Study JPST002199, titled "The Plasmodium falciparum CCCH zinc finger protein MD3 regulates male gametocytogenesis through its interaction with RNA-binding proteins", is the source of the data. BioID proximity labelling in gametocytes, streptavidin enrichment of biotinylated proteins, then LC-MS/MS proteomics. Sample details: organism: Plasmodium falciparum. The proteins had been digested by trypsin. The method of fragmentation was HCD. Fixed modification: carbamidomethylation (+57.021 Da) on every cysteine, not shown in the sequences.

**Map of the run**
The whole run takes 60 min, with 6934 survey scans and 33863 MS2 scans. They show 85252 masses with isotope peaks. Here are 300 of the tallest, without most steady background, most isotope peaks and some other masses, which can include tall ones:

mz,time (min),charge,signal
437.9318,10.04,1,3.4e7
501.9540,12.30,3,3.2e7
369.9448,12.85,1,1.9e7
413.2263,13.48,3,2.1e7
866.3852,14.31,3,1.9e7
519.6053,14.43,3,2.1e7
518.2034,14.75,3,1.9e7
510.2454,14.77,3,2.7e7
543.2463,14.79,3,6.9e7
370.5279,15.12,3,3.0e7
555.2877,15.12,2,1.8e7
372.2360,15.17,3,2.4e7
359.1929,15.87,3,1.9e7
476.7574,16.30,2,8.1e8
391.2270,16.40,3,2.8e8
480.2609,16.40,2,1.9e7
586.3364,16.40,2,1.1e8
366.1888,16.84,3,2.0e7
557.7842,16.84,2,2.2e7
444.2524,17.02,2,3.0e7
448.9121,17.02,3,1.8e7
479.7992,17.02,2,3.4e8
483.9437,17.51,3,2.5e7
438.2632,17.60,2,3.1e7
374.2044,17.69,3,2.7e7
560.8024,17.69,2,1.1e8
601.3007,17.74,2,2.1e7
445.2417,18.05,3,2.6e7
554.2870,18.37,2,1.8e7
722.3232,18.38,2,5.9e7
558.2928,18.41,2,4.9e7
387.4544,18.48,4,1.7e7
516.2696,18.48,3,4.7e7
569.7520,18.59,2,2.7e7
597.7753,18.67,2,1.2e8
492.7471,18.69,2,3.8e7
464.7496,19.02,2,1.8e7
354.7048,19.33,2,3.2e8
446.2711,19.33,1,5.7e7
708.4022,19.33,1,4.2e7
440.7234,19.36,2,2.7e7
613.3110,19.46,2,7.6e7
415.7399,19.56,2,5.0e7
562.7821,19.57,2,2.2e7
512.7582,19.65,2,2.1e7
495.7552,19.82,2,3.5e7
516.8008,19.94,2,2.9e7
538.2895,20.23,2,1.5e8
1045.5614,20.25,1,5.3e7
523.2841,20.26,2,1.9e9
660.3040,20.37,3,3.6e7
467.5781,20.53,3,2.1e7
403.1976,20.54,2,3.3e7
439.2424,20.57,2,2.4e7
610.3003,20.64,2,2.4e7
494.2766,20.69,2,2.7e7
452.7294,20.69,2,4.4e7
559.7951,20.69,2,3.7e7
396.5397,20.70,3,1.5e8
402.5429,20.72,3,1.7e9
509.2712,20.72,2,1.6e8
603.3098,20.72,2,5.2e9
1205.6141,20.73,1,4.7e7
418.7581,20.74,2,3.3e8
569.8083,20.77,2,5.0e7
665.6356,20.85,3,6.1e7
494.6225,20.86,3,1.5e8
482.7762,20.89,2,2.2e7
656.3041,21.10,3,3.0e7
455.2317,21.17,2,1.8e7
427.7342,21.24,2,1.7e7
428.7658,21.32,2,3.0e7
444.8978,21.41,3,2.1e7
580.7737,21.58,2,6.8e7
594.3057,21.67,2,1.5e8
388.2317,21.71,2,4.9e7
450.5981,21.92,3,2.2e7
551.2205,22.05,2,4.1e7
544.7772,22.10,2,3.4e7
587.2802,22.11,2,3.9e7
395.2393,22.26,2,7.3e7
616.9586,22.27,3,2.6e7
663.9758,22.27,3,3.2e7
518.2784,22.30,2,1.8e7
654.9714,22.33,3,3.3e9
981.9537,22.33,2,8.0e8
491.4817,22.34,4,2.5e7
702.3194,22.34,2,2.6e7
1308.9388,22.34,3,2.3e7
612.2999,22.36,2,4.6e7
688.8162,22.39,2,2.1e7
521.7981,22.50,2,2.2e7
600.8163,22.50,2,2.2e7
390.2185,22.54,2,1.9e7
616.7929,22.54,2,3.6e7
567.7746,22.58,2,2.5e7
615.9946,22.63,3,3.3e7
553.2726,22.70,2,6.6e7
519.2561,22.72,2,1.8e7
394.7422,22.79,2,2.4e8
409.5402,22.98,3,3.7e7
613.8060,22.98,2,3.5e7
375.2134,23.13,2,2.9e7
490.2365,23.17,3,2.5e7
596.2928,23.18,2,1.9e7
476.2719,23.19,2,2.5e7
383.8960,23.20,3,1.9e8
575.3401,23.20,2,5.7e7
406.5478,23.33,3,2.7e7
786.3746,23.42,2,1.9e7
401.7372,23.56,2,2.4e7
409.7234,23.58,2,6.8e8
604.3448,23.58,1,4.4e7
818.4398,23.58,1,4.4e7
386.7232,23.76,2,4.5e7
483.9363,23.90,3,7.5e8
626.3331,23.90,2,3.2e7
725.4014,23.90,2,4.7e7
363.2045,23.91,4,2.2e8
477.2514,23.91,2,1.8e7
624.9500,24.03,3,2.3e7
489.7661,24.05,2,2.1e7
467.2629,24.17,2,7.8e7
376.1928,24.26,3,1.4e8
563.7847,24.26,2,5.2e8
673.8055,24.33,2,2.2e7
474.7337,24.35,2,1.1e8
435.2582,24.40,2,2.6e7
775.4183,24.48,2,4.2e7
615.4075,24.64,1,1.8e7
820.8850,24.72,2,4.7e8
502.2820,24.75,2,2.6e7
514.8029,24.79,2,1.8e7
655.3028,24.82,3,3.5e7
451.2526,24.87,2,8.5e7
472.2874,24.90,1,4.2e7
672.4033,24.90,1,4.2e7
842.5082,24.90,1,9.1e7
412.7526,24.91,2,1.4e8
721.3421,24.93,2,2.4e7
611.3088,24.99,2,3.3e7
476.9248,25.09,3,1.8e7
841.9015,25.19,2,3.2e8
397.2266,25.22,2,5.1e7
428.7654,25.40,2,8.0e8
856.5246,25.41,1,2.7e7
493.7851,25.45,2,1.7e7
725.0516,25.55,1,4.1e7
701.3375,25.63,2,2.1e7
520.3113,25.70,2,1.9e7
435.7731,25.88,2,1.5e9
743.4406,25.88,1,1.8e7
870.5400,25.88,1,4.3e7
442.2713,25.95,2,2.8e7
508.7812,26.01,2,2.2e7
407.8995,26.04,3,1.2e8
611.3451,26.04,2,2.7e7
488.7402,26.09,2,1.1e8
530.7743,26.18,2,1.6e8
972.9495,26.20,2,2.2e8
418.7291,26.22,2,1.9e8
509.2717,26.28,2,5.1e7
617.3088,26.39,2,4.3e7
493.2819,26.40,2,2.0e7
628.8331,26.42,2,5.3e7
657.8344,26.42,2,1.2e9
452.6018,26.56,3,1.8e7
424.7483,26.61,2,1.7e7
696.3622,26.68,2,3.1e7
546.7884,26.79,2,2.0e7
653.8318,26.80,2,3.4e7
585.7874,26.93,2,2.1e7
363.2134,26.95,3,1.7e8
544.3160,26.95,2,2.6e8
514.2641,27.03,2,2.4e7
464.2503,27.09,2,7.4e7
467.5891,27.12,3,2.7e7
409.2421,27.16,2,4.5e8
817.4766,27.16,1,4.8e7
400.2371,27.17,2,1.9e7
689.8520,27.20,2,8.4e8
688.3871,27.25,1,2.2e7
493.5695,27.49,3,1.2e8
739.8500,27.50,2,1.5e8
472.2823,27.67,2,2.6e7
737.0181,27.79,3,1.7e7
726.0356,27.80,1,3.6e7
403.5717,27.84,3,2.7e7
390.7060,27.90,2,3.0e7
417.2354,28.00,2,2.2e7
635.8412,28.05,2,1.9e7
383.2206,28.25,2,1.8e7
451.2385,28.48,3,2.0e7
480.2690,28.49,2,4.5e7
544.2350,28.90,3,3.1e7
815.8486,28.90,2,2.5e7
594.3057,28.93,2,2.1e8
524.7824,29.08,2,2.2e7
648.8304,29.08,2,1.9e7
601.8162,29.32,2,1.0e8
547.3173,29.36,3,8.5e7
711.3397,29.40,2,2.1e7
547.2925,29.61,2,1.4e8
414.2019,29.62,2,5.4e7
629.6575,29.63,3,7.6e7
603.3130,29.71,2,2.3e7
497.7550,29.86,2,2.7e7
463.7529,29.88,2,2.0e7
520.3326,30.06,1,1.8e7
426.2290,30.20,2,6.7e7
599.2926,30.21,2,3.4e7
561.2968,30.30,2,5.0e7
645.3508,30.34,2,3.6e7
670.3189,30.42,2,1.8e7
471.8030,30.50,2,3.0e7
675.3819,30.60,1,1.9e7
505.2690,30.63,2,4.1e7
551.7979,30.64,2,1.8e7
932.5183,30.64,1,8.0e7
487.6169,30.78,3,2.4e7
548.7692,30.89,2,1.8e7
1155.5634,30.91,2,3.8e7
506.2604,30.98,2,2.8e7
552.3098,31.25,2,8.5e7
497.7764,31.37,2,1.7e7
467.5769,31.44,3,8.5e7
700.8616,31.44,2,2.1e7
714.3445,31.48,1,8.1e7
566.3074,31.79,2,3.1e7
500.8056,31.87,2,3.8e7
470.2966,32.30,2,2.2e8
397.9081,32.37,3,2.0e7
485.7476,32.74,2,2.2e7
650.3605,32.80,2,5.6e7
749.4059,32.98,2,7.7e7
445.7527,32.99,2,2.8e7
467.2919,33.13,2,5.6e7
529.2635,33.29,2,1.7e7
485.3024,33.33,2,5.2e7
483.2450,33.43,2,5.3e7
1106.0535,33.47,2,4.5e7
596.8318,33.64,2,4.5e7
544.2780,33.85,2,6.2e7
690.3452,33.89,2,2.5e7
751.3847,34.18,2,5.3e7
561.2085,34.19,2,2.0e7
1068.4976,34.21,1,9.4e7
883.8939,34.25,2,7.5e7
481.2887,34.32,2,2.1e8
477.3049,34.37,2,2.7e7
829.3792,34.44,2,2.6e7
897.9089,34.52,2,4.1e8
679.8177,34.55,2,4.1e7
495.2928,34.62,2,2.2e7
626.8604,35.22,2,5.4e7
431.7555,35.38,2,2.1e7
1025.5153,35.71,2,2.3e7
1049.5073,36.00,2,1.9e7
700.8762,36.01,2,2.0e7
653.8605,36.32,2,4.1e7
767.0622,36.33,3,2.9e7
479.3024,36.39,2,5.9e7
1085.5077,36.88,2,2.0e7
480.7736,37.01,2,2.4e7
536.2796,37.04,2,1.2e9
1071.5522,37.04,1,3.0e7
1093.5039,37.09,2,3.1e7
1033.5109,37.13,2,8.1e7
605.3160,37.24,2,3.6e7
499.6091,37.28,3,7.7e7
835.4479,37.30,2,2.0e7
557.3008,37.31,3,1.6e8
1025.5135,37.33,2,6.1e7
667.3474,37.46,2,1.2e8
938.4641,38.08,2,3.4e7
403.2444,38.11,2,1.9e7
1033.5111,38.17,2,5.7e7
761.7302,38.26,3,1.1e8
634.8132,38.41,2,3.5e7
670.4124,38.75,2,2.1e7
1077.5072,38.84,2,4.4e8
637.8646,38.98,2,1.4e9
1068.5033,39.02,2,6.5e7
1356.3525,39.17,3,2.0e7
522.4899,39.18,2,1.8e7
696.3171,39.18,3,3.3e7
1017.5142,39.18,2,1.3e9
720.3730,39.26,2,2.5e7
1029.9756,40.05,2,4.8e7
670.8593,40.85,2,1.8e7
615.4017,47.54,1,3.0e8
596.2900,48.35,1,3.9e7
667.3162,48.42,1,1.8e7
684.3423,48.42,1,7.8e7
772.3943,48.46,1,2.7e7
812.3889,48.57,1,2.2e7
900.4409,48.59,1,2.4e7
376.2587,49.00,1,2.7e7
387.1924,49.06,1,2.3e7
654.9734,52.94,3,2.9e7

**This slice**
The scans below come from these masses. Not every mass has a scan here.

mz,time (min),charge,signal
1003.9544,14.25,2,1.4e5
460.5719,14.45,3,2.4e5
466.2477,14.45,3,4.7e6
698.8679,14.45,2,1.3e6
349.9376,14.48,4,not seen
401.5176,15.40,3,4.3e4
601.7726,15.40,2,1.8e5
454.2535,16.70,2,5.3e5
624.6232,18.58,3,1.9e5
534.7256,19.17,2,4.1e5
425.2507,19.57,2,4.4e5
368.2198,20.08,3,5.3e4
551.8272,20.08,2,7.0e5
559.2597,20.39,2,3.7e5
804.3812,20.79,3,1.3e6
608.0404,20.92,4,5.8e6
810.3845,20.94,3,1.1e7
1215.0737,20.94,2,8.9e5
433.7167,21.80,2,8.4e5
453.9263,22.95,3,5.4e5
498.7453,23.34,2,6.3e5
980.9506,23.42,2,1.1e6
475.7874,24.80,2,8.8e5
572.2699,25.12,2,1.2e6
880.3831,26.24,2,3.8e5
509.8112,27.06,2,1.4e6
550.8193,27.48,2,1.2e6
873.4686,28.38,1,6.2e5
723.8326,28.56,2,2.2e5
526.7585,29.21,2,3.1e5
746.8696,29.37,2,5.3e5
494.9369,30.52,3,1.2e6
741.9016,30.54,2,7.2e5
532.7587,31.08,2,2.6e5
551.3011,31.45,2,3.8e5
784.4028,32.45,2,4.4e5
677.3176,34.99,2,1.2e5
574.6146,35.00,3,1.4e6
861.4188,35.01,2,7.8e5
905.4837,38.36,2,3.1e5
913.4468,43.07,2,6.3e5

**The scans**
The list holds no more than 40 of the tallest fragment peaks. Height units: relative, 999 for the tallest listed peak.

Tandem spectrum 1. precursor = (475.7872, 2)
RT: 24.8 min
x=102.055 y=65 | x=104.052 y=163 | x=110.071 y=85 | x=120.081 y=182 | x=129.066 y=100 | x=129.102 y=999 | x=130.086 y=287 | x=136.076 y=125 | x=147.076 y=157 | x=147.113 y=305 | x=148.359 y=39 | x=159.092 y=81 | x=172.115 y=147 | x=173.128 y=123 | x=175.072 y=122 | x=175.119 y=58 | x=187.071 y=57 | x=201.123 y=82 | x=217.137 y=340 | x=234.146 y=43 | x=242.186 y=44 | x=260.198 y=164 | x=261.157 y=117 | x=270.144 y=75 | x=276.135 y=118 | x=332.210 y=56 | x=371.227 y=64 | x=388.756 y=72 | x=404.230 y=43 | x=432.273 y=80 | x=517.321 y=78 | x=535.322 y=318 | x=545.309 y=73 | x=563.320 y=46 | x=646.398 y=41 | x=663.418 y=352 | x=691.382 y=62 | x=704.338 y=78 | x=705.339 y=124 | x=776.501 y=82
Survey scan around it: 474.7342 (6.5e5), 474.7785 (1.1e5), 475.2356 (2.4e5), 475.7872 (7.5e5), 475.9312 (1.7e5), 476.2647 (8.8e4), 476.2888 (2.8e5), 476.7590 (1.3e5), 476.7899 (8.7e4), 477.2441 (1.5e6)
Suggested sequence: SSIKFQLK
P(correct): 0.99
Could also be: none found
Identified fragments: 120.081 immonium F, 129.102 y1-H2O, 130.086 y1-NH3, 147.076 a2, 147.113 y1, 173.128 int. SI-CO, 175.072 b2, 201.123 int. SI, 242.186 y2-H2O, 260.198 y2, 270.144 b3-H2O, 276.135 int. FQ, 332.210 y5++, 371.227 y3-NH3, 388.756 y6++, 404.230 int. KFQ, 432.273 y7++, 535.322 y4, 545.309 b5-H2O, 563.320 b5, 646.398 y5-NH3, 663.418 y5, 691.382 b6, 776.501 y6

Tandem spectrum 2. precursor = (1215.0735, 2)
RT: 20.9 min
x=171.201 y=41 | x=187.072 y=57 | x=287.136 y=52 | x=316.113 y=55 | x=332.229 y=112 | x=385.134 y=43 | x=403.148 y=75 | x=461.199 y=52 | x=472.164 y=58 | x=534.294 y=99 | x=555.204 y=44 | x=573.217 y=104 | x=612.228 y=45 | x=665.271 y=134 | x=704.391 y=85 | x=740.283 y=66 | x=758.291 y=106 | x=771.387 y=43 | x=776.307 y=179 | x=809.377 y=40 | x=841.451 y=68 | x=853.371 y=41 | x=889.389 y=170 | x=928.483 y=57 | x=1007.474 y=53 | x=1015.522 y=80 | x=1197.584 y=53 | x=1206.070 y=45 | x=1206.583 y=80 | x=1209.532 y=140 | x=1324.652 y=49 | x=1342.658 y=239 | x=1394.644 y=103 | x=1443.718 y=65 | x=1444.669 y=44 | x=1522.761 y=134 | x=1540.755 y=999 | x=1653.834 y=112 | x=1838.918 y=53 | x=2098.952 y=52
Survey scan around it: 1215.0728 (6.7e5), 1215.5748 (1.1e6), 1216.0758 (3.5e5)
Suggested sequence: DAESSTGQIPTPTESSHGISDGKK
P(correct): 0.99
Could also be: none found
Identified fragments: 187.072 b2, 287.136 int. TGQ, 316.113 b3, 332.229 y3, 385.134 b4-H2O, 403.148 b4, 472.164 b5-H2O, 534.294 y5, 573.217 b6-H2O, 704.391 y7, 758.291 b8-H2O, 776.307 b8, 841.451 y8, 889.389 b9, 928.483 y9, 1015.522 y10, 1206.070 parent-H2O++, 1324.652 y13-H2O, 1342.658 y13, 1443.718 y14, 1522.761 y15-H2O, 1540.755 y15, 1653.834 y16, 1838.918 y18

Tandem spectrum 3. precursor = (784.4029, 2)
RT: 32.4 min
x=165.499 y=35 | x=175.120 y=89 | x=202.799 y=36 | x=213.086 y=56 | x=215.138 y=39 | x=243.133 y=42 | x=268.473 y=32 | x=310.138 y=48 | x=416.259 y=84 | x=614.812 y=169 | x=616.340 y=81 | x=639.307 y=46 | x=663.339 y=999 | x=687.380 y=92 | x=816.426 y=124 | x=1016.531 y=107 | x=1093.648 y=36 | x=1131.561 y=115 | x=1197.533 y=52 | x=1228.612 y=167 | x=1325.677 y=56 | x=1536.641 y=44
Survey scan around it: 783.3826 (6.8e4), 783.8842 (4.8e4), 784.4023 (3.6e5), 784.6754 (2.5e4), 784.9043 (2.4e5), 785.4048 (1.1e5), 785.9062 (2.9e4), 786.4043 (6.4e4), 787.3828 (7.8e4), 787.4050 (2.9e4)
Suggested sequence: LEPPDSLEAAEAGIR
P(correct): 0.99
Could also be: none found
Identified fragments: 175.120 y1, 213.086 int. PD, 215.138 a2, 243.133 b2, 310.138 int. PPD, 416.259 y4, 614.812 y12++, 616.340 y6, 639.307 b6, 663.339 y13++, 687.380 y7, 816.426 y8, 1016.531 y10, 1131.561 y11, 1228.612 y12, 1325.677 y13

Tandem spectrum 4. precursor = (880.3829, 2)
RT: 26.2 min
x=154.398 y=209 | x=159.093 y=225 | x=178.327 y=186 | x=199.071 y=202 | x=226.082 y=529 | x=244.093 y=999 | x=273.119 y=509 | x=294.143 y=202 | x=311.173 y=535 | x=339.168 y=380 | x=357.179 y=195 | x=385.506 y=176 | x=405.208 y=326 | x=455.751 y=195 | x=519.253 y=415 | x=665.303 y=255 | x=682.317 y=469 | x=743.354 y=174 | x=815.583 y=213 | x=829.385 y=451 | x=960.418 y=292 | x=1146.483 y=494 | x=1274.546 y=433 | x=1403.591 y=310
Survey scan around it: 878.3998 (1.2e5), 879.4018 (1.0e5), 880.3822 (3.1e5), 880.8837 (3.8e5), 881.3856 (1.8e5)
Suggested sequence: ENIEQGEMFYNGNSK
P(correct): 0.99
Could also be: none found
Identified fragments: 226.082 b2-H2O, 244.093 b2, 339.168 b3-H2O, 357.179 b3, 405.208 y4, 519.253 y5, 682.317 y6, 829.385 y7, 960.418 y8, 1146.483 y10, 1274.546 y11, 1403.591 y12

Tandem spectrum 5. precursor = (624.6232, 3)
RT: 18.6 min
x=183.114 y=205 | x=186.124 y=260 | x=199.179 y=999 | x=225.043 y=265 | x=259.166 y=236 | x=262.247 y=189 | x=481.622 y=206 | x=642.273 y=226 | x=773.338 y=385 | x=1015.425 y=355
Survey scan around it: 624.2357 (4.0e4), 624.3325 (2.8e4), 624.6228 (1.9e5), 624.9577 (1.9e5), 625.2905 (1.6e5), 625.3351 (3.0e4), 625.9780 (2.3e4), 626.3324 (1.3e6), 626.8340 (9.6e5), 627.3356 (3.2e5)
Suggested sequence: IIDTSNNVNQMNDEHK
P(correct): 0.60
Could also be: none found
Identified fragments: 199.179 a2, 642.273 y5, 773.338 y6, 1015.425 y8

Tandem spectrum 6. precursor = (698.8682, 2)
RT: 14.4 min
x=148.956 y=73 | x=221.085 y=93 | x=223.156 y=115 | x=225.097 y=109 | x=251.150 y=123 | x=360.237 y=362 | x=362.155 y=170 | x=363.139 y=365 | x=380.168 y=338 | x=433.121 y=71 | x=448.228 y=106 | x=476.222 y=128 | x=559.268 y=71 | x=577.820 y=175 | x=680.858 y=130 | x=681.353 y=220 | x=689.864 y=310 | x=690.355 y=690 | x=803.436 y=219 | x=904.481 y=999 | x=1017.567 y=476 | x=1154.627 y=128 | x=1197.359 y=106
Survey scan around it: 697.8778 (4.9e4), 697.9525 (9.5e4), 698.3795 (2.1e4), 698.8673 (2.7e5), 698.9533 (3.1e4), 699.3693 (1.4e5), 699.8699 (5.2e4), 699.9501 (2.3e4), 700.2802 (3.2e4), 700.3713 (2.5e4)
Suggested sequence: QNHITITNDKGR
P(correct): 0.99
Could also be: none found
Identified fragments: 223.156 int. HI-CO, 225.097 b2-H2O, 251.150 int. HI, 360.237 y3, 362.155 b3-H2O, 363.139 b3-NH3, 380.168 b3, 476.222 b4-NH3, 577.820 y10++, 689.864 parent-H2O++, 690.355 y6, 803.436 y7, 904.481 y8, 1017.567 y9, 1154.627 y10

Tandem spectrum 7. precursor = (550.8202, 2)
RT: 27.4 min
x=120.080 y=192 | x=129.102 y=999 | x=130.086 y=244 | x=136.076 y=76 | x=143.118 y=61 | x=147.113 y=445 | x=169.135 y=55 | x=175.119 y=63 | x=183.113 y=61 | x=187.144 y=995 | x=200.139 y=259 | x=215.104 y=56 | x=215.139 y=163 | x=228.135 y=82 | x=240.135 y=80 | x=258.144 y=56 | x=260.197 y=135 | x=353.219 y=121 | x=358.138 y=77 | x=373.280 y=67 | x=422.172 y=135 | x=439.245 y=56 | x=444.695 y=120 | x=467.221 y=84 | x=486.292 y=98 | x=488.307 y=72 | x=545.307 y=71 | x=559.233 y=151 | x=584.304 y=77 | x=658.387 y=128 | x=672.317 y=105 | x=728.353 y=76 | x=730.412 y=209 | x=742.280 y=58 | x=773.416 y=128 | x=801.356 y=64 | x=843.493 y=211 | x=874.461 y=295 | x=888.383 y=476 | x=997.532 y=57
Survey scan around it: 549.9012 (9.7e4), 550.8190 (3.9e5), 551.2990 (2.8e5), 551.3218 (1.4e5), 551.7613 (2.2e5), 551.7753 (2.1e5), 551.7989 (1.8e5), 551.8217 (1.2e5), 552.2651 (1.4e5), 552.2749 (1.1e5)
Suggested sequence: (+42.01)-SKLNQDLLK
P(correct): 0.98
Could also be: none found
Identified fragments: 129.102 y1-H2O, 130.086 y1-NH3, 147.113 y1, 240.135 b2-H2O, 258.144 b2, 260.197 y2, 353.219 b3-H2O, 358.138 int. NQD, 373.280 y3, 486.292 y8++, 488.307 y4, 728.353 b6, 730.412 y6, 843.493 y7

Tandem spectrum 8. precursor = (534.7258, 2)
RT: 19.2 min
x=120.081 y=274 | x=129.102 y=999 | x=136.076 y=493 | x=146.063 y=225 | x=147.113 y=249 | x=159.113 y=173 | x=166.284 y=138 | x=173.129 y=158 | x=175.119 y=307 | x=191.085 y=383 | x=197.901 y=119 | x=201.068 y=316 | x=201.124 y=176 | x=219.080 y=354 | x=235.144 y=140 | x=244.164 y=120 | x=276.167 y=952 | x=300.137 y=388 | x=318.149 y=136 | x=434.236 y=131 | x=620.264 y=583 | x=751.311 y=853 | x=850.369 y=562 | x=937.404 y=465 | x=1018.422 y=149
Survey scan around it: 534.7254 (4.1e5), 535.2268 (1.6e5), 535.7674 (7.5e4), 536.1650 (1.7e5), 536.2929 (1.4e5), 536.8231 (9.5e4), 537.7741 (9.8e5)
Suggested sequence: MSVMNDDTR
P(correct): 0.99
Could also be: none found
Identified fragments: 175.119 y1, 191.085 a2, 201.068 b2-H2O, 219.080 b2, 276.167 y2, 300.137 b3-H2O, 318.149 b3, 620.264 y5, 751.311 y6, 850.369 y7, 937.404 y8

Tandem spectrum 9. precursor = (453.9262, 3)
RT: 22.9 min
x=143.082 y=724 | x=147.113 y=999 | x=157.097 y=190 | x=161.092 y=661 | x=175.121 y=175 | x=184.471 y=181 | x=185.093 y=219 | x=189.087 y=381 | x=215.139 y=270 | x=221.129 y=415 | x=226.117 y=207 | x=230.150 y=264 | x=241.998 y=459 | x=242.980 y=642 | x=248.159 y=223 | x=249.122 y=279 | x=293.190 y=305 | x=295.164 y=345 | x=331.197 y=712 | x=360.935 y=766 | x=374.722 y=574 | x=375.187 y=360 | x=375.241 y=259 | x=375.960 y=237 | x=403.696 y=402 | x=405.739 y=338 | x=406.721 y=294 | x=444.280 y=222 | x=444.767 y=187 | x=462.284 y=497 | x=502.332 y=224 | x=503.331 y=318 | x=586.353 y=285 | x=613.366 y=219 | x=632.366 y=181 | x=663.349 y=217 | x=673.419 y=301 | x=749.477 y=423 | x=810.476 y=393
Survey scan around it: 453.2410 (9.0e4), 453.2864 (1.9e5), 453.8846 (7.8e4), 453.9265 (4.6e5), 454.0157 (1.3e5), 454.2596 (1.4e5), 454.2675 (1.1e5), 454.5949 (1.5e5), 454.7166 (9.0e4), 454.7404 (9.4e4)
Suggested sequence: STTFLHTKLPSK
P(correct): 0.99
Could also be: none found
Identified fragments: 147.113 y1, 157.097 y3-H2O++, 161.092 a2, 189.087 b2, 331.197 y3, 405.739 y7++, 444.280 y4, 462.284 y8++, 586.353 y10++, 673.419 y6, 810.476 y7

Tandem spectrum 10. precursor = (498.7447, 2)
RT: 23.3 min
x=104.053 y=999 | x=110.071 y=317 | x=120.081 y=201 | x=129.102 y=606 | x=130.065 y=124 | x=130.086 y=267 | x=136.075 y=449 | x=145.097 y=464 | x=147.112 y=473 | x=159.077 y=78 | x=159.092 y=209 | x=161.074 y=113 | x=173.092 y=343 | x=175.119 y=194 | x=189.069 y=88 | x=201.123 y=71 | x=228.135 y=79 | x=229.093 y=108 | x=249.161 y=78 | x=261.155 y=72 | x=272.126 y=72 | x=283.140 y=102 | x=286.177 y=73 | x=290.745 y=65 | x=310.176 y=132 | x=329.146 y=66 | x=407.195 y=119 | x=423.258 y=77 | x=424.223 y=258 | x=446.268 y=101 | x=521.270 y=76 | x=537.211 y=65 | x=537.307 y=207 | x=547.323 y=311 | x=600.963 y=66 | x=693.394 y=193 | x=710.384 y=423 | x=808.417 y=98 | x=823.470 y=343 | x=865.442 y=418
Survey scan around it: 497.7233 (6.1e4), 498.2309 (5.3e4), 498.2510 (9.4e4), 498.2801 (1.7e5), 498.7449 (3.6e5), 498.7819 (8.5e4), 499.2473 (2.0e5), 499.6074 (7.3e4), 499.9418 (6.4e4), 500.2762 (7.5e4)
Suggested sequence: MGDGVINYK
P(correct): 0.99
Could also be: none found
Identified fragments: 104.053 immonium M, 129.102 y1-H2O, 130.086 y1-NH3, 136.075 immonium Y, 147.112 y1, 161.074 a2, 189.069 b2, 228.135 int. IN, 272.126 int. DGV, 310.176 y2, 329.146 int. GDGV, 407.195 y3-NH3, 424.223 y3, 537.307 y4, 693.394 y6, 808.417 y7, 865.442 y8

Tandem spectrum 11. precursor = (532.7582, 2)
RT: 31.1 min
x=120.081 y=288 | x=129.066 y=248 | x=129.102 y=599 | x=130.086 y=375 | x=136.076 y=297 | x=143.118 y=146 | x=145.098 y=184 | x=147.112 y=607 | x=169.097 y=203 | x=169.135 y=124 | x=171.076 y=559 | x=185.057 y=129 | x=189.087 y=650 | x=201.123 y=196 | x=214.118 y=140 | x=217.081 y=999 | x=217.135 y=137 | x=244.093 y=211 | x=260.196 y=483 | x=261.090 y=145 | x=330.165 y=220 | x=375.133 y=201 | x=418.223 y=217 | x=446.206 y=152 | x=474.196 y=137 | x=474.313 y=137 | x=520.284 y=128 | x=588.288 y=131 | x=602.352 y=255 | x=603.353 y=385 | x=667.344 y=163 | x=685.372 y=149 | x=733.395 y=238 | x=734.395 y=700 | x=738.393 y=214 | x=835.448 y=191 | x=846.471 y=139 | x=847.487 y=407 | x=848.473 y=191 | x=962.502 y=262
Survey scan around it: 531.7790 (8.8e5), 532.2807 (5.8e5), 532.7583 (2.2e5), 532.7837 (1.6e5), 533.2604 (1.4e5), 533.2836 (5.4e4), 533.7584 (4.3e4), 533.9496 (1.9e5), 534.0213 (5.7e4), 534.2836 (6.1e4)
Suggested sequence: DNPAFMELK
P(correct): 0.99
Could also be: none found
Identified fragments: 120.081 immonium F, 129.102 y1-H2O, 130.086 y1-NH3, 147.112 y1, 260.196 y2, 418.223 y7++, 520.284 y4, 667.344 y5, 738.393 y6, 835.448 y7
Apparently also in the isolation window: TDLMENVIK (2+), giving 217.081 b2, 330.165 b3, 602.352 y5, 733.395 y6, 846.471 y7

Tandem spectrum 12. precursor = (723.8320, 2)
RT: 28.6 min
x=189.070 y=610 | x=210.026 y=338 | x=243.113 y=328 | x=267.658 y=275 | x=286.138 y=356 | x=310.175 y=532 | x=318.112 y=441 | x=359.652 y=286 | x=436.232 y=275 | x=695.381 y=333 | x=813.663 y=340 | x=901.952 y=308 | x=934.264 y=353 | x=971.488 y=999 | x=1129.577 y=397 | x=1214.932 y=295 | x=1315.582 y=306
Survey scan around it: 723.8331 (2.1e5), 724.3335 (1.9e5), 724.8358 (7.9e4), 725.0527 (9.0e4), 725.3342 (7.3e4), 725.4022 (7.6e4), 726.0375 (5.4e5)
Suggested sequence: MGESAFESANIYK
P(correct): 0.90
Could also be: none found
Identified fragments: 189.070 b2, 310.175 y2, 318.112 b3, 695.381 y6, 971.488 y8

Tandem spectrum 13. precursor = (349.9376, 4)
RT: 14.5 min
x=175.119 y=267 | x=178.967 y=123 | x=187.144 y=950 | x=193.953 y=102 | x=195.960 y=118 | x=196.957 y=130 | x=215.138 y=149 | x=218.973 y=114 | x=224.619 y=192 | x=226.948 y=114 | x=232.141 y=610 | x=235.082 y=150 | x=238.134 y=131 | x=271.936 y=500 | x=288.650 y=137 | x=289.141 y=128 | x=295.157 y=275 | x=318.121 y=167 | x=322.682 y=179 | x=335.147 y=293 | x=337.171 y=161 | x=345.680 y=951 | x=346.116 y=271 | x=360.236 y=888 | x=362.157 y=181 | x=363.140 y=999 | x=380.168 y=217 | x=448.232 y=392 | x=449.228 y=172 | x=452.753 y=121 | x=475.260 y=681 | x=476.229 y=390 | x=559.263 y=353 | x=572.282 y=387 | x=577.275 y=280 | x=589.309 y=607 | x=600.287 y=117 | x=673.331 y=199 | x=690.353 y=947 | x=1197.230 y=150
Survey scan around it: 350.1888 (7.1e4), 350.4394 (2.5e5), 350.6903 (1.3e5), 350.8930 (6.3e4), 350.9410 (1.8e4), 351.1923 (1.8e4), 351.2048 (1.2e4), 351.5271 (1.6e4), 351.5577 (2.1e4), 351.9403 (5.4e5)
Same neutral mass as scan 6, at another charge and at about the same time. Recurring here: that scan's b3, y3 and y6.
Suggested sequence: QNHITITNDKGR
P(correct): 0.99
Could also be: none found
Identified fragments: 175.119 y1, 187.144 int. IT-CO, 215.138 int. IT, 232.141 y2, 238.134 y4++, 288.650 b5-H2O++, 289.141 b5-NH3++, 295.157 y5++, 337.171 y6-NH3++, 345.680 y6++, 360.236 y3, 362.157 b3-H2O, 363.140 b3-NH3, 380.168 b3, 452.753 y8++, 475.260 y4, 476.229 b4-NH3, 572.282 y5-NH3, 577.275 b5-NH3, 589.309 y5, 673.331 y6-NH3, 690.353 y6

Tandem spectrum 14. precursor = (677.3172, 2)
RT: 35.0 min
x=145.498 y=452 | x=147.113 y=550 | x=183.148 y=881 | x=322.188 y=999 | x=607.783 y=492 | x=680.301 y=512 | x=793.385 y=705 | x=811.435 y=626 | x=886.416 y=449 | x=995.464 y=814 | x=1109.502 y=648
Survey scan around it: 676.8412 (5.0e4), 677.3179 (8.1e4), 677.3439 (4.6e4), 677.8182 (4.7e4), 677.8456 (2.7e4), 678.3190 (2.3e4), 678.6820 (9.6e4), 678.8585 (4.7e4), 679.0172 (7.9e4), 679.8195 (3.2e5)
Suggested sequence: FPNMALNEDFR
P(correct): 0.99
Could also be: none found
Identified fragments: 322.188 y2, 680.301 y5, 793.385 y6, 995.464 y8, 1109.502 y9

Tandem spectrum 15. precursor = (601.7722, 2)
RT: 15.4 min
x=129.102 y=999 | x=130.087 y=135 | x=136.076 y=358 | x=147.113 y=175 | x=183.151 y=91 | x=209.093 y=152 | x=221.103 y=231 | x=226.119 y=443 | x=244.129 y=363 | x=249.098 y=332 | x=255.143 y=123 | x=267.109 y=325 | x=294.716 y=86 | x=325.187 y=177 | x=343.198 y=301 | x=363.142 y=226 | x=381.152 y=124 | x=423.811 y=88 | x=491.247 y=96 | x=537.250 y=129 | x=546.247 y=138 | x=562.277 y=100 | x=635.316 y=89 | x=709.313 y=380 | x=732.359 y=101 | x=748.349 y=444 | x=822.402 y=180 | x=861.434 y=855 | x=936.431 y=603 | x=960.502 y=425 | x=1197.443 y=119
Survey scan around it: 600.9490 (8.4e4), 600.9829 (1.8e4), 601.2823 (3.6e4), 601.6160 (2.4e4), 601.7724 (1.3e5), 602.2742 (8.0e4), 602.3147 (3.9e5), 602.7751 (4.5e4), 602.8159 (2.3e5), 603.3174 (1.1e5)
Suggested sequence: EHNIYNCPR
P(correct): 0.99
Could also be: none found
Identified fragments: 136.076 immonium Y, 249.098 b2-H2O, 255.143 y2-NH3, 267.109 b2, 363.142 b3-H2O, 381.152 b3, 537.250 y8++, 546.247 y4, 709.313 y5, 822.402 y6, 936.431 y7

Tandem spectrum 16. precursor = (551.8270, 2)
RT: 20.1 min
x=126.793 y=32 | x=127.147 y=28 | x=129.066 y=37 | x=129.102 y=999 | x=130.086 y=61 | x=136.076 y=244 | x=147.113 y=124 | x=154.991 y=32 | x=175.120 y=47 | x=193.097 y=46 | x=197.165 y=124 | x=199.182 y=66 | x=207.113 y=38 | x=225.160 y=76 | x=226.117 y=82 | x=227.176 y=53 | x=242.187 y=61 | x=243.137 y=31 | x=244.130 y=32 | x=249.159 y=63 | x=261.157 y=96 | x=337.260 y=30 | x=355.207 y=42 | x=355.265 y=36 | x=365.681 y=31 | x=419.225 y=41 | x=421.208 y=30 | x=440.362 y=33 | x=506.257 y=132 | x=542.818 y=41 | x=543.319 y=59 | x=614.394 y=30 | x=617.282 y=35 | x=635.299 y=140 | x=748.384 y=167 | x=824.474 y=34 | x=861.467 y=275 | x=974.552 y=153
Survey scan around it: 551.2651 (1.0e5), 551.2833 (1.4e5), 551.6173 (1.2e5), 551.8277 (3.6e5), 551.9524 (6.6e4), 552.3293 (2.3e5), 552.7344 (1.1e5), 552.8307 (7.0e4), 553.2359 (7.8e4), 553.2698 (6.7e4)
Suggested sequence: KLLIESGTNK
P(correct): 0.99
Could also be: none found
Identified fragments: 129.102 y1-H2O, 130.086 y1-NH3, 147.113 y1, 199.182 int. LL-CO, 225.160 b2-NH3, 227.176 int. LL, 242.187 b2, 244.130 y2-NH3, 261.157 y2, 337.260 b3-H2O, 419.225 y4, 506.257 y5, 542.818 parent-H2O++, 543.319 parent-NH3++, 635.299 y6, 748.384 y7, 861.467 y8, 974.552 y9

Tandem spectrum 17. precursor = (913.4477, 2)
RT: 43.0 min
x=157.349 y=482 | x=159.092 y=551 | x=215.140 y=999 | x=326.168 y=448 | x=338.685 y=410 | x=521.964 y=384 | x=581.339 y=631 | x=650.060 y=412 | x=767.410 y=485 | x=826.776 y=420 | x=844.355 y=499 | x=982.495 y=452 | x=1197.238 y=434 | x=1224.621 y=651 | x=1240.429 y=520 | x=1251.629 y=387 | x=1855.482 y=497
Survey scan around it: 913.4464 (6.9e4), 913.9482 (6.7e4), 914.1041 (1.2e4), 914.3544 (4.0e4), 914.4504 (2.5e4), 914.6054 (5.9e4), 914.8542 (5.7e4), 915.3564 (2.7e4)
Suggested sequence: EITEEELNTWSSFLK
P(correct): 0.90
Could also be: none found
Identified fragments: 159.092 immonium W, 215.140 a2, 326.168 b3-H2O, 581.339 y5, 767.410 y6, 982.495 y8, 1224.621 y10

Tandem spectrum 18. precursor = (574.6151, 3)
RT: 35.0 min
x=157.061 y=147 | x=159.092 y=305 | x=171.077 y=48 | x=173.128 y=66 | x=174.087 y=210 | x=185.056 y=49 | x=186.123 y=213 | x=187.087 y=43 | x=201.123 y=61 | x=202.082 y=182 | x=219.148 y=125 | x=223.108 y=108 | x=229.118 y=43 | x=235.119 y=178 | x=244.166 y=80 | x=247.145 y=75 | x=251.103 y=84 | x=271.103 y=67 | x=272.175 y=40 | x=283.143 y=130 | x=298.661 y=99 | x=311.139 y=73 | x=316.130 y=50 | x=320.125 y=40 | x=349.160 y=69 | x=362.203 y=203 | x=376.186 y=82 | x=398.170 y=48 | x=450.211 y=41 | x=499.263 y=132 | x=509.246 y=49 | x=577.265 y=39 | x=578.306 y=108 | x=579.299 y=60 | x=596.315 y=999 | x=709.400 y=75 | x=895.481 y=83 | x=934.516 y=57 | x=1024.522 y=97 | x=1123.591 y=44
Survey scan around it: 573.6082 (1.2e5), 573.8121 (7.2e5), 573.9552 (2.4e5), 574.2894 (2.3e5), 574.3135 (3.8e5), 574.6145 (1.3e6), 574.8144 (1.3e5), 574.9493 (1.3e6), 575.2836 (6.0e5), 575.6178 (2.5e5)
Suggested sequence: NSSYFVEWIPHNTK
P(correct): 0.99
Could also be: none found
Identified fragments: 159.092 immonium W, 174.087 a2, 185.056 b2-NH3, 201.123 int. VE-CO, 202.082 b2, 219.148 int. FV-CO, 223.108 int. SY-CO, 229.118 int. VE, 235.119 int. PH, 247.145 int. FV, 251.103 int. SY, 271.103 b3-H2O, 283.143 int. YF-CO, 298.661 y5++, 311.139 int. YF, 316.130 int. EW, 349.160 int. PHN, 362.203 y3, 376.186 int. FVE, 398.170 int. SYF, 450.211 int. PHNT, 499.263 y4, 578.306 y5-H2O, 596.315 y5, 709.400 y6, 895.481 y7, 1024.522 y8, 1123.591 y9

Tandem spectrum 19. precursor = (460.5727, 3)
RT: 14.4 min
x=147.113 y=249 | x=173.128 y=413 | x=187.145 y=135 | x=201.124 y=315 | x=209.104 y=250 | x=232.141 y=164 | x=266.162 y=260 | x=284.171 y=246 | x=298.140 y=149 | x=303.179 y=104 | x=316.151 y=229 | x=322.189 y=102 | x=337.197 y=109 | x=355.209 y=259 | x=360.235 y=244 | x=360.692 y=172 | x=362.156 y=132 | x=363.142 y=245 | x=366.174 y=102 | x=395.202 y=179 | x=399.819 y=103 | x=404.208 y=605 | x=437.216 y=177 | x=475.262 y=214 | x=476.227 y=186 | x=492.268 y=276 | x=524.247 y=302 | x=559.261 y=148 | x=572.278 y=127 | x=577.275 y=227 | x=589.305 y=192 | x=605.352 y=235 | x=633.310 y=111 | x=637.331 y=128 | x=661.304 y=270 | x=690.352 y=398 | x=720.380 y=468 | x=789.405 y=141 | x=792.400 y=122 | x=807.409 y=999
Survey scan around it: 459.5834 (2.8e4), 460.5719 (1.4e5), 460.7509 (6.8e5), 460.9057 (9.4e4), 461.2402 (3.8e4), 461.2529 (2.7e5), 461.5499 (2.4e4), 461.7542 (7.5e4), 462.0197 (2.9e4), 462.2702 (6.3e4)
Against scan 13, the neutral mass is about 17.03 Da lighter. The peaks in common include that scan's y2, y3, y4 and y5. Shifted by that mass: that scan's b3 to 363.142.
Suggested sequence: (-17.03)-QNHITITNDKGR
P(correct): 0.99
Could also be: none found
Identified fragments: 232.141 y2, 360.235 y3, 363.142 b3, 475.262 y4, 476.227 b4, 559.261 b5-H2O, 572.278 y5-NH3, 577.275 b5, 589.305 y5, 690.352 b6

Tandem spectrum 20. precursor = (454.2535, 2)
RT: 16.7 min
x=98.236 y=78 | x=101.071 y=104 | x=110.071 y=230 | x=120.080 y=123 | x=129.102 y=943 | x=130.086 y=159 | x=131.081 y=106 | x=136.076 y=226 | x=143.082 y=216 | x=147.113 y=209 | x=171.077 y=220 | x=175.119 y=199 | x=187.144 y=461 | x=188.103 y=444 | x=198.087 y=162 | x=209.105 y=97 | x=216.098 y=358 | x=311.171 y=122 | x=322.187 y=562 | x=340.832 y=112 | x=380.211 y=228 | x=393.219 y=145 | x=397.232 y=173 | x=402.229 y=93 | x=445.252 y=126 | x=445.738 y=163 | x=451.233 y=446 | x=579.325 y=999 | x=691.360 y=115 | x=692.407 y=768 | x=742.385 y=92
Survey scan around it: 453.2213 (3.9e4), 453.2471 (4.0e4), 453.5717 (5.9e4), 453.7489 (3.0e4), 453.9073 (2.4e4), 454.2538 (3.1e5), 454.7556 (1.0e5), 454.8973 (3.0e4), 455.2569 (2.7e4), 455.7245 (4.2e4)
Suggested sequence: NTIKEFR
P(correct): 0.99
Could also be: none found
Identified fragments: 120.080 immonium F, 175.119 y1, 188.103 a2, 198.087 b2-H2O, 216.098 b2, 311.171 b3-H2O, 322.187 y2, 397.232 y6++, 445.252 parent-H2O++, 445.738 parent-NH3++, 451.233 y3, 579.325 y4, 692.407 y5

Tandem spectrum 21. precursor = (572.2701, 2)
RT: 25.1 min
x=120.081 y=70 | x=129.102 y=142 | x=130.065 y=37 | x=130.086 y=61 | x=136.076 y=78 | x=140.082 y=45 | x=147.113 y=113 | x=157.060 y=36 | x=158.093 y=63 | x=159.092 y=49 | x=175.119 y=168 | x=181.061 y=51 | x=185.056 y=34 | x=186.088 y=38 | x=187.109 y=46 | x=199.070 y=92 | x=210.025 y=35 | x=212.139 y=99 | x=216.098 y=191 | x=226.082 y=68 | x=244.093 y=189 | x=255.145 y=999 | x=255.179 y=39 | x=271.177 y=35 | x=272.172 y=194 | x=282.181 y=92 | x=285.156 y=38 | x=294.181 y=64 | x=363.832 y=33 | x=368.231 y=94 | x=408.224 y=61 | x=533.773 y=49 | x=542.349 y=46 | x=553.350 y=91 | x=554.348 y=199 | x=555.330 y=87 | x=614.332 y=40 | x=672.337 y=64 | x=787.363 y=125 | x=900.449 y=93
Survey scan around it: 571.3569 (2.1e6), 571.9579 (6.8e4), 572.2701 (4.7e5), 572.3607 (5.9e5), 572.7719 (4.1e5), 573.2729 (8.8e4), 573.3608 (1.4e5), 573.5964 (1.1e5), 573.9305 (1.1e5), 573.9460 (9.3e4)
Suggested sequence: NEIDTYNFK
P(correct): 0.99
Could also be: none found
Identified fragments: 120.081 immonium F, 129.102 y1-H2O, 130.086 y1-NH3, 136.076 immonium Y, 147.113 y1, 216.098 a2, 226.082 b2-H2O, 244.093 b2, 294.181 y2, 408.224 y3, 672.337 y5, 787.363 y6, 900.449 y7

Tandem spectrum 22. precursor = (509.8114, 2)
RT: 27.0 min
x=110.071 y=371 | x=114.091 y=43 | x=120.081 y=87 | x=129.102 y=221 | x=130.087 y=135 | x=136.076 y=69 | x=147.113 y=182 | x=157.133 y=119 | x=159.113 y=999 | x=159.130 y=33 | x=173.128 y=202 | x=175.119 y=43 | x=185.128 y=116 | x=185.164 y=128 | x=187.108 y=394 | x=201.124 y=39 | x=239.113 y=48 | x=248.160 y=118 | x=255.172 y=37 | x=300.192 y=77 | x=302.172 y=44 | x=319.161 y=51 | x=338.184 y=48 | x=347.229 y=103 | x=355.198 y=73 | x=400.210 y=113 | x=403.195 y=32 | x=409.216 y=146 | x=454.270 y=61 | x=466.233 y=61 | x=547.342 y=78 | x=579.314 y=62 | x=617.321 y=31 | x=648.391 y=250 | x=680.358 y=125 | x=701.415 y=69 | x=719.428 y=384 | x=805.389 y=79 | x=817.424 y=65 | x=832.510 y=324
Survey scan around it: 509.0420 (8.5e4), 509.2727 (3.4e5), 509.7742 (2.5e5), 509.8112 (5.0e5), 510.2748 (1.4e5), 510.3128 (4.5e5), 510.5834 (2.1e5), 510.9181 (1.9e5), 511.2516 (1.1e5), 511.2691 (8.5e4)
Suggested sequence: SVIATSIVTK
P(correct): 0.99
Could also be: none found
Identified fragments: 129.102 y1-H2O, 130.087 y1-NH3, 147.113 y1, 157.133 int. IA-CO, 159.113 a2, 173.128 int. SI-CO, 185.128 int. IA, 187.108 b2, 201.124 int. SI, 248.160 y2, 300.192 b3, 302.172 int. TSI, 347.229 y3, 454.270 b5-H2O, 547.342 y5, 648.391 y6, 701.415 y7-H2O, 719.428 y7, 832.510 y8

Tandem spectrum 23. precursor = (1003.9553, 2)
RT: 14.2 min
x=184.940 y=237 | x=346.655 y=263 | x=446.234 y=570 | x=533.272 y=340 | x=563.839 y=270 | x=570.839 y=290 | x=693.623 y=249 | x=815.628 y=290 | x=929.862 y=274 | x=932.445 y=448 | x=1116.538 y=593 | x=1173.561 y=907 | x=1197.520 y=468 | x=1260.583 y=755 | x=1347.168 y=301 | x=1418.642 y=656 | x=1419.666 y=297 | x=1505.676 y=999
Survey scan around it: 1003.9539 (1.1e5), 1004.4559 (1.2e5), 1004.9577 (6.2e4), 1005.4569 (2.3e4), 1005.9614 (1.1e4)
Suggested sequence: SGASAQSGTSGPSGPSGTSPSSR
P(correct): 0.90
Could also be: none found
Identified fragments: 446.234 y4, 533.272 y5, 932.445 y10, 1116.538 y12, 1173.561 y13, 1260.583 y14, 1418.642 y16, 1505.676 y17

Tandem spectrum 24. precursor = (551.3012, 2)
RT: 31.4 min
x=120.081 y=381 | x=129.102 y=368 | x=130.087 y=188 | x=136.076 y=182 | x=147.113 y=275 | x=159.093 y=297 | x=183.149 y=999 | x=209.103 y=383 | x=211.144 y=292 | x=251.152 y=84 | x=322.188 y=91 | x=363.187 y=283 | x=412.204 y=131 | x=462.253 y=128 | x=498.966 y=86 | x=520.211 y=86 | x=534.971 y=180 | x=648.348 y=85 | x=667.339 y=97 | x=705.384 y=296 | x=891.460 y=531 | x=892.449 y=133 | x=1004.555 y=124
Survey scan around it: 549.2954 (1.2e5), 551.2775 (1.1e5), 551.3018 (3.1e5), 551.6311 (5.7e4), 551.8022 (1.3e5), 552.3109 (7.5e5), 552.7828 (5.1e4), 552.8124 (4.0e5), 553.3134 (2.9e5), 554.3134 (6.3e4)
Suggested sequence: PLWGSVVTDK
P(correct): 0.99
Could also be: none found
Identified fragments: 129.102 y1-H2O, 130.087 y1-NH3, 147.113 y1, 159.093 immonium W, 183.149 a2, 211.144 b2, 363.187 y3, 462.253 y4, 648.348 y6, 705.384 y7, 891.460 y8, 1004.555 y9

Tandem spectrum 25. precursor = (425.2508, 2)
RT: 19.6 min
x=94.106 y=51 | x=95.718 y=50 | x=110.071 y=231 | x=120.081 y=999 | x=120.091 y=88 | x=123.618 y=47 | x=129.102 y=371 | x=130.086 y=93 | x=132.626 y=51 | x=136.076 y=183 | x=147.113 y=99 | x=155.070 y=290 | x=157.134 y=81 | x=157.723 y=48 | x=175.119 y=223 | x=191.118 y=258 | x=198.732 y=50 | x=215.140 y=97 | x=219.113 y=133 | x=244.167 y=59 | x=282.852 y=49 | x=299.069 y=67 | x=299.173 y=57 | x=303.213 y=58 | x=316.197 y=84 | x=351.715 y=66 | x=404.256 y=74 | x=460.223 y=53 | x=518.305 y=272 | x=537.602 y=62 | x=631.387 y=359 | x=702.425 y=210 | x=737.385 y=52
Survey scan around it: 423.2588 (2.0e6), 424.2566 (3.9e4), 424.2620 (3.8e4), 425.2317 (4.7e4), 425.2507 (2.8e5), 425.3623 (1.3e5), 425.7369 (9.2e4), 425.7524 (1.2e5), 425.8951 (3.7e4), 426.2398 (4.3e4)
Suggested sequence: FALNTKR
P(correct): 0.99
Could also be: none found
Identified fragments: 120.081 immonium F, 175.119 y1, 191.118 a2, 219.113 b2, 299.173 int. ALN, 303.213 y2, 316.197 y5++, 351.715 y6++, 404.256 y3, 518.305 y4, 631.387 y5, 702.425 y6

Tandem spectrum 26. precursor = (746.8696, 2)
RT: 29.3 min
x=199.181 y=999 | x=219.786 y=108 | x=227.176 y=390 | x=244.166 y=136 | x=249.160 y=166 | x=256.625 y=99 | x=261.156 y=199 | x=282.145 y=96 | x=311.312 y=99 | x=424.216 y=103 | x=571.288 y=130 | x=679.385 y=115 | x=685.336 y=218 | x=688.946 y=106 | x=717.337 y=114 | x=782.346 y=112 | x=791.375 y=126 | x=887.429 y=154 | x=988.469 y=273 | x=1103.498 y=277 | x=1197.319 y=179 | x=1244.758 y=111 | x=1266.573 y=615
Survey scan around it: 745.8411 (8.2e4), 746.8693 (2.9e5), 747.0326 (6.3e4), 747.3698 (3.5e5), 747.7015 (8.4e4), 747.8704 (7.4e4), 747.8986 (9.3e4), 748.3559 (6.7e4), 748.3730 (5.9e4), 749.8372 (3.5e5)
Suggested sequence: ILYDTTTNFYNK
P(correct): 0.99
Could also be: none found
Identified fragments: 199.181 a2, 227.176 b2, 261.156 y2, 424.216 y3, 571.288 y4, 685.336 y5, 887.429 y7, 988.469 y8, 1103.498 y9, 1266.573 y10

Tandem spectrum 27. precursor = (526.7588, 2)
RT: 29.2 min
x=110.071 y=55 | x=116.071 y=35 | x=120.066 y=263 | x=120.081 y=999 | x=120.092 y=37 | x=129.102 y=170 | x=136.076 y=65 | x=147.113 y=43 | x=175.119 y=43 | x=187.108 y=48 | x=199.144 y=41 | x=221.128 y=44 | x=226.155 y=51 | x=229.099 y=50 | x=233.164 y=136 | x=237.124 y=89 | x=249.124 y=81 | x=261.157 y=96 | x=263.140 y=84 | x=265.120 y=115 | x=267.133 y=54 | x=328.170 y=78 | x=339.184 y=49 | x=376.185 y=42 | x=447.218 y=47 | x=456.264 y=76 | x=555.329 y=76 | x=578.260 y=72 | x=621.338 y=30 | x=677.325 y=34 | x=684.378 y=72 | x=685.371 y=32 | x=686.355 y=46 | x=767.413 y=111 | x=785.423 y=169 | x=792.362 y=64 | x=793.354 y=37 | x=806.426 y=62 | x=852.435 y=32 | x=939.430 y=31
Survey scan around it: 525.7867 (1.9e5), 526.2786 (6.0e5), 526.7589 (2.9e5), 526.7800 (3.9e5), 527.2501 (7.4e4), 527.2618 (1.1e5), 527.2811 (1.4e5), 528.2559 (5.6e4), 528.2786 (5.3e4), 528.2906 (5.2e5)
Suggested sequence: IFDVMGENK
P(correct): 0.99
Could also be: none found
Identified fragments: 120.081 immonium F, 129.102 y1-H2O, 147.113 y1, 233.164 a2, 261.157 b2, 376.185 b3, 447.218 y4, 578.260 y5, 677.325 y6, 792.362 b7, 939.430 y8

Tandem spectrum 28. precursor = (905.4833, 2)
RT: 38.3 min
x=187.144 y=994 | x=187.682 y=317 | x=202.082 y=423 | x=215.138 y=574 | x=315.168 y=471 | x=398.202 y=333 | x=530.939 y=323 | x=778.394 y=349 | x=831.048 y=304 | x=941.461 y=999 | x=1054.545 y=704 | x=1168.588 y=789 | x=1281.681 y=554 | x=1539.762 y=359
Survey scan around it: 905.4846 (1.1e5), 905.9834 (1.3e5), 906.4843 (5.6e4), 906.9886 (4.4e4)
Suggested sequence: TISNLLNIYTSQESVK
P(correct): 0.90
Could also be: none found
Identified fragments: 187.144 a2, 202.082 int. SN, 215.138 b2, 315.168 int. ISN, 398.202 b4-H2O, 778.394 y7, 941.461 y8, 1054.545 y9, 1168.588 y10, 1281.681 y11

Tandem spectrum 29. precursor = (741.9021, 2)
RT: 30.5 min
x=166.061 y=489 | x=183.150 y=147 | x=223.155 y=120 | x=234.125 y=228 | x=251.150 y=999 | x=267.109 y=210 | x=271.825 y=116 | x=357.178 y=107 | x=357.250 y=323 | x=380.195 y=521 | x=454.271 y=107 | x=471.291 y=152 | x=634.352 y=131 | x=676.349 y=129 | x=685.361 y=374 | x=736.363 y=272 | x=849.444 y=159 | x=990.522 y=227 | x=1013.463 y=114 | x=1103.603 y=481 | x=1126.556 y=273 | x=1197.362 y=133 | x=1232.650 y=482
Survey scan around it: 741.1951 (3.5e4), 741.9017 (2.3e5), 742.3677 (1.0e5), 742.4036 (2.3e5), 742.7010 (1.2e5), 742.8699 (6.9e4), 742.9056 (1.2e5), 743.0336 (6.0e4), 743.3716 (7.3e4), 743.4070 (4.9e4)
Suggested sequence: IHELQDIYNPIK
P(correct): 0.99
Could also be: none found
Identified fragments: 223.155 a2, 251.150 b2, 267.109 int. HE, 357.178 int. LQD, 357.250 y3, 380.195 b3, 454.271 y4-NH3, 471.291 y4, 634.352 y5, 676.349 y11-H2O++, 685.361 y11++, 736.363 b6, 849.444 b7, 990.522 y8, 1103.603 y9, 1126.556 b9, 1232.650 y10

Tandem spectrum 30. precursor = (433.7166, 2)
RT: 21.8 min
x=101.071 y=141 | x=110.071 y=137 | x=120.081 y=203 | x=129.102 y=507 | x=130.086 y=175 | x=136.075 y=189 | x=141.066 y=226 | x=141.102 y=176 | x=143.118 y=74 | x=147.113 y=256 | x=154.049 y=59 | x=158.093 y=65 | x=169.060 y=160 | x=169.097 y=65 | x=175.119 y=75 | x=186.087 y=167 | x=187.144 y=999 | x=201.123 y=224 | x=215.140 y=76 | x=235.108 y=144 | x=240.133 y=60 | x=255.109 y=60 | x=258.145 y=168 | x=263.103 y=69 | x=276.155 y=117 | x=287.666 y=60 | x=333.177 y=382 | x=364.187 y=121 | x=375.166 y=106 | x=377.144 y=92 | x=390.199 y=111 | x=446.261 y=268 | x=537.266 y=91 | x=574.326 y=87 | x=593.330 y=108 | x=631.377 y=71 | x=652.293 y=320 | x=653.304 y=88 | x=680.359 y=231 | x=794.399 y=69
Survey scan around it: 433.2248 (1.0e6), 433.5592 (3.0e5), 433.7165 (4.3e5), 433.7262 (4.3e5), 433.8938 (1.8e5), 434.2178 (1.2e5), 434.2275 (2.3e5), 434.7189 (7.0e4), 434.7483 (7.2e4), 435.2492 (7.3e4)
Suggested sequence: TLDFNEK
P(correct): 0.99
Could also be: none found
Identified fragments: 120.081 immonium F, 129.102 y1-H2O, 130.086 y1-NH3, 147.113 y1, 187.144 a2, 215.140 b2, 258.145 y2-H2O, 276.155 y2, 377.144 int. DFN, 390.199 y3, 537.266 y4, 652.293 y5

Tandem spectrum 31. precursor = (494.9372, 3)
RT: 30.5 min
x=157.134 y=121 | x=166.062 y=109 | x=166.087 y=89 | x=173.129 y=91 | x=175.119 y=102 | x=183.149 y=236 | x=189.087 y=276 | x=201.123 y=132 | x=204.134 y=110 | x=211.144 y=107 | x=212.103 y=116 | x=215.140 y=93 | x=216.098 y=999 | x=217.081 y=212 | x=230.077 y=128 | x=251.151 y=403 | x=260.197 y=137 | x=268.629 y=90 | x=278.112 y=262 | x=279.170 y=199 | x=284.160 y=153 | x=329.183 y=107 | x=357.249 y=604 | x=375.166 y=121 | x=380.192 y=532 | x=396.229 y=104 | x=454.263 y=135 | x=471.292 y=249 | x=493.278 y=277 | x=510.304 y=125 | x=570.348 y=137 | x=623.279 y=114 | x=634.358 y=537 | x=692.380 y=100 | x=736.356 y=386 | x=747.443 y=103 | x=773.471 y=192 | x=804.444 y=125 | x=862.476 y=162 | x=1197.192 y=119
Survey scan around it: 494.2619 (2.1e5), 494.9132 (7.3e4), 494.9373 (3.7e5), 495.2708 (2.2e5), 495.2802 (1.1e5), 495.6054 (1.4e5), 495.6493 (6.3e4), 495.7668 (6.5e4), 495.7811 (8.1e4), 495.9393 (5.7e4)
The same neutral mass as scan 29, in a different charge state and at about the same time. Recurring here: that scan's b2, b3, b6, y3, y4 and y5.
Suggested sequence: IHELQDIYNPIK
P(correct): 0.99
Could also be: none found
Identified fragments: 183.149 int. PI-CO, 211.144 int. PI, 212.103 int. NP, 251.151 b2, 260.197 y2, 278.112 int. YN, 357.249 y3, 375.166 int. YNP, 380.192 b3, 454.263 y4-NH3, 471.292 y4, 493.278 b4, 634.358 y5, 736.356 b6, 747.443 y6, 862.476 y7

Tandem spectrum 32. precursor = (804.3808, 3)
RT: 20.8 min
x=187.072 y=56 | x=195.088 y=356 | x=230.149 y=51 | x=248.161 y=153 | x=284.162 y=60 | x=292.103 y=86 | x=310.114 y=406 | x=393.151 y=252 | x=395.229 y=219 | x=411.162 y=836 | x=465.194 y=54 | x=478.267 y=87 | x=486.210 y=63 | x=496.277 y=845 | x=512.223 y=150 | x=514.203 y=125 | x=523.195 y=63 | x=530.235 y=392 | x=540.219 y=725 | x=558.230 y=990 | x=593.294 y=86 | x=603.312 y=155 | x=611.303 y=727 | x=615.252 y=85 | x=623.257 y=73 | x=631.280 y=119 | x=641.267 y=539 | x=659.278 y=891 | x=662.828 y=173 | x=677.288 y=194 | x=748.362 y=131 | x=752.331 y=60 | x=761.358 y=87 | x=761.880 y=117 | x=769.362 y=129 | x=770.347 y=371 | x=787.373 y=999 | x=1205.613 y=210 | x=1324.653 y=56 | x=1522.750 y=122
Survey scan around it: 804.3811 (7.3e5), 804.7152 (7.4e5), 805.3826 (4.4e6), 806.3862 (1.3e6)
Suggested sequence: no peptide assigned

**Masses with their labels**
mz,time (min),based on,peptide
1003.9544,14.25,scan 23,SGASAQSGTSGPSGPSGTSPSSR
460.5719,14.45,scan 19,(-17.03)-QNHITITNDKGR
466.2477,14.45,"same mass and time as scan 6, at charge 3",QNHITITNDKGR
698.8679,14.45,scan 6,QNHITITNDKGR
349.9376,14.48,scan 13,QNHITITNDKGR
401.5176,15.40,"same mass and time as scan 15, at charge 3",EHNIYNCPR
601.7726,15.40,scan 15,EHNIYNCPR
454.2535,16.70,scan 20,NTIKEFR
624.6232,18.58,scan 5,IIDTSNNVNQMNDEHK (uncertain)
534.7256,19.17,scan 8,MSVMNDDTR
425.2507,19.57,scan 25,FALNTKR
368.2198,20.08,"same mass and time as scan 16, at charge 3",KLLIESGTNK
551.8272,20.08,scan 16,KLLIESGTNK
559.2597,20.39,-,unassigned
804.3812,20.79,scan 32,unassigned
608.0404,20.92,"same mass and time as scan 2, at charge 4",DAESSTGQIPTPTESSHGISDGKK
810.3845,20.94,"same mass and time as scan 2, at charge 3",DAESSTGQIPTPTESSHGISDGKK
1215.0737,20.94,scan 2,DAESSTGQIPTPTESSHGISDGKK
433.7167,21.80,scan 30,TLDFNEK
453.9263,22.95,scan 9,STTFLHTKLPSK
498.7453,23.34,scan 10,MGDGVINYK
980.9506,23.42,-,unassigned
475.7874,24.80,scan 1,SSIKFQLK
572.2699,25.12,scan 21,NEIDTYNFK
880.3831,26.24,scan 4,ENIEQGEMFYNGNSK
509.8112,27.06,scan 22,SVIATSIVTK
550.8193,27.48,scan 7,(+42.01)-SKLNQDLLK
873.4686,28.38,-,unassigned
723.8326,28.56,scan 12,MGESAFESANIYK
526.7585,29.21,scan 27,IFDVMGENK
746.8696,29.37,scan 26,ILYDTTTNFYNK
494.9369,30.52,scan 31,IHELQDIYNPIK
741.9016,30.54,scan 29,IHELQDIYNPIK
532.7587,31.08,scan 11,DNPAFMELK
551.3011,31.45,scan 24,PLWGSVVTDK
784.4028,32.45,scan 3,LEPPDSLEAAEAGIR
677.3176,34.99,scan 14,FPNMALNEDFR
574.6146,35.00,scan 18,NSSYFVEWIPHNTK
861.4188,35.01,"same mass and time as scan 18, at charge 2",NSSYFVEWIPHNTK
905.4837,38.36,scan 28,TISNLLNIYTSQESVK
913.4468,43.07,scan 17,EITEEELNTWSSFLK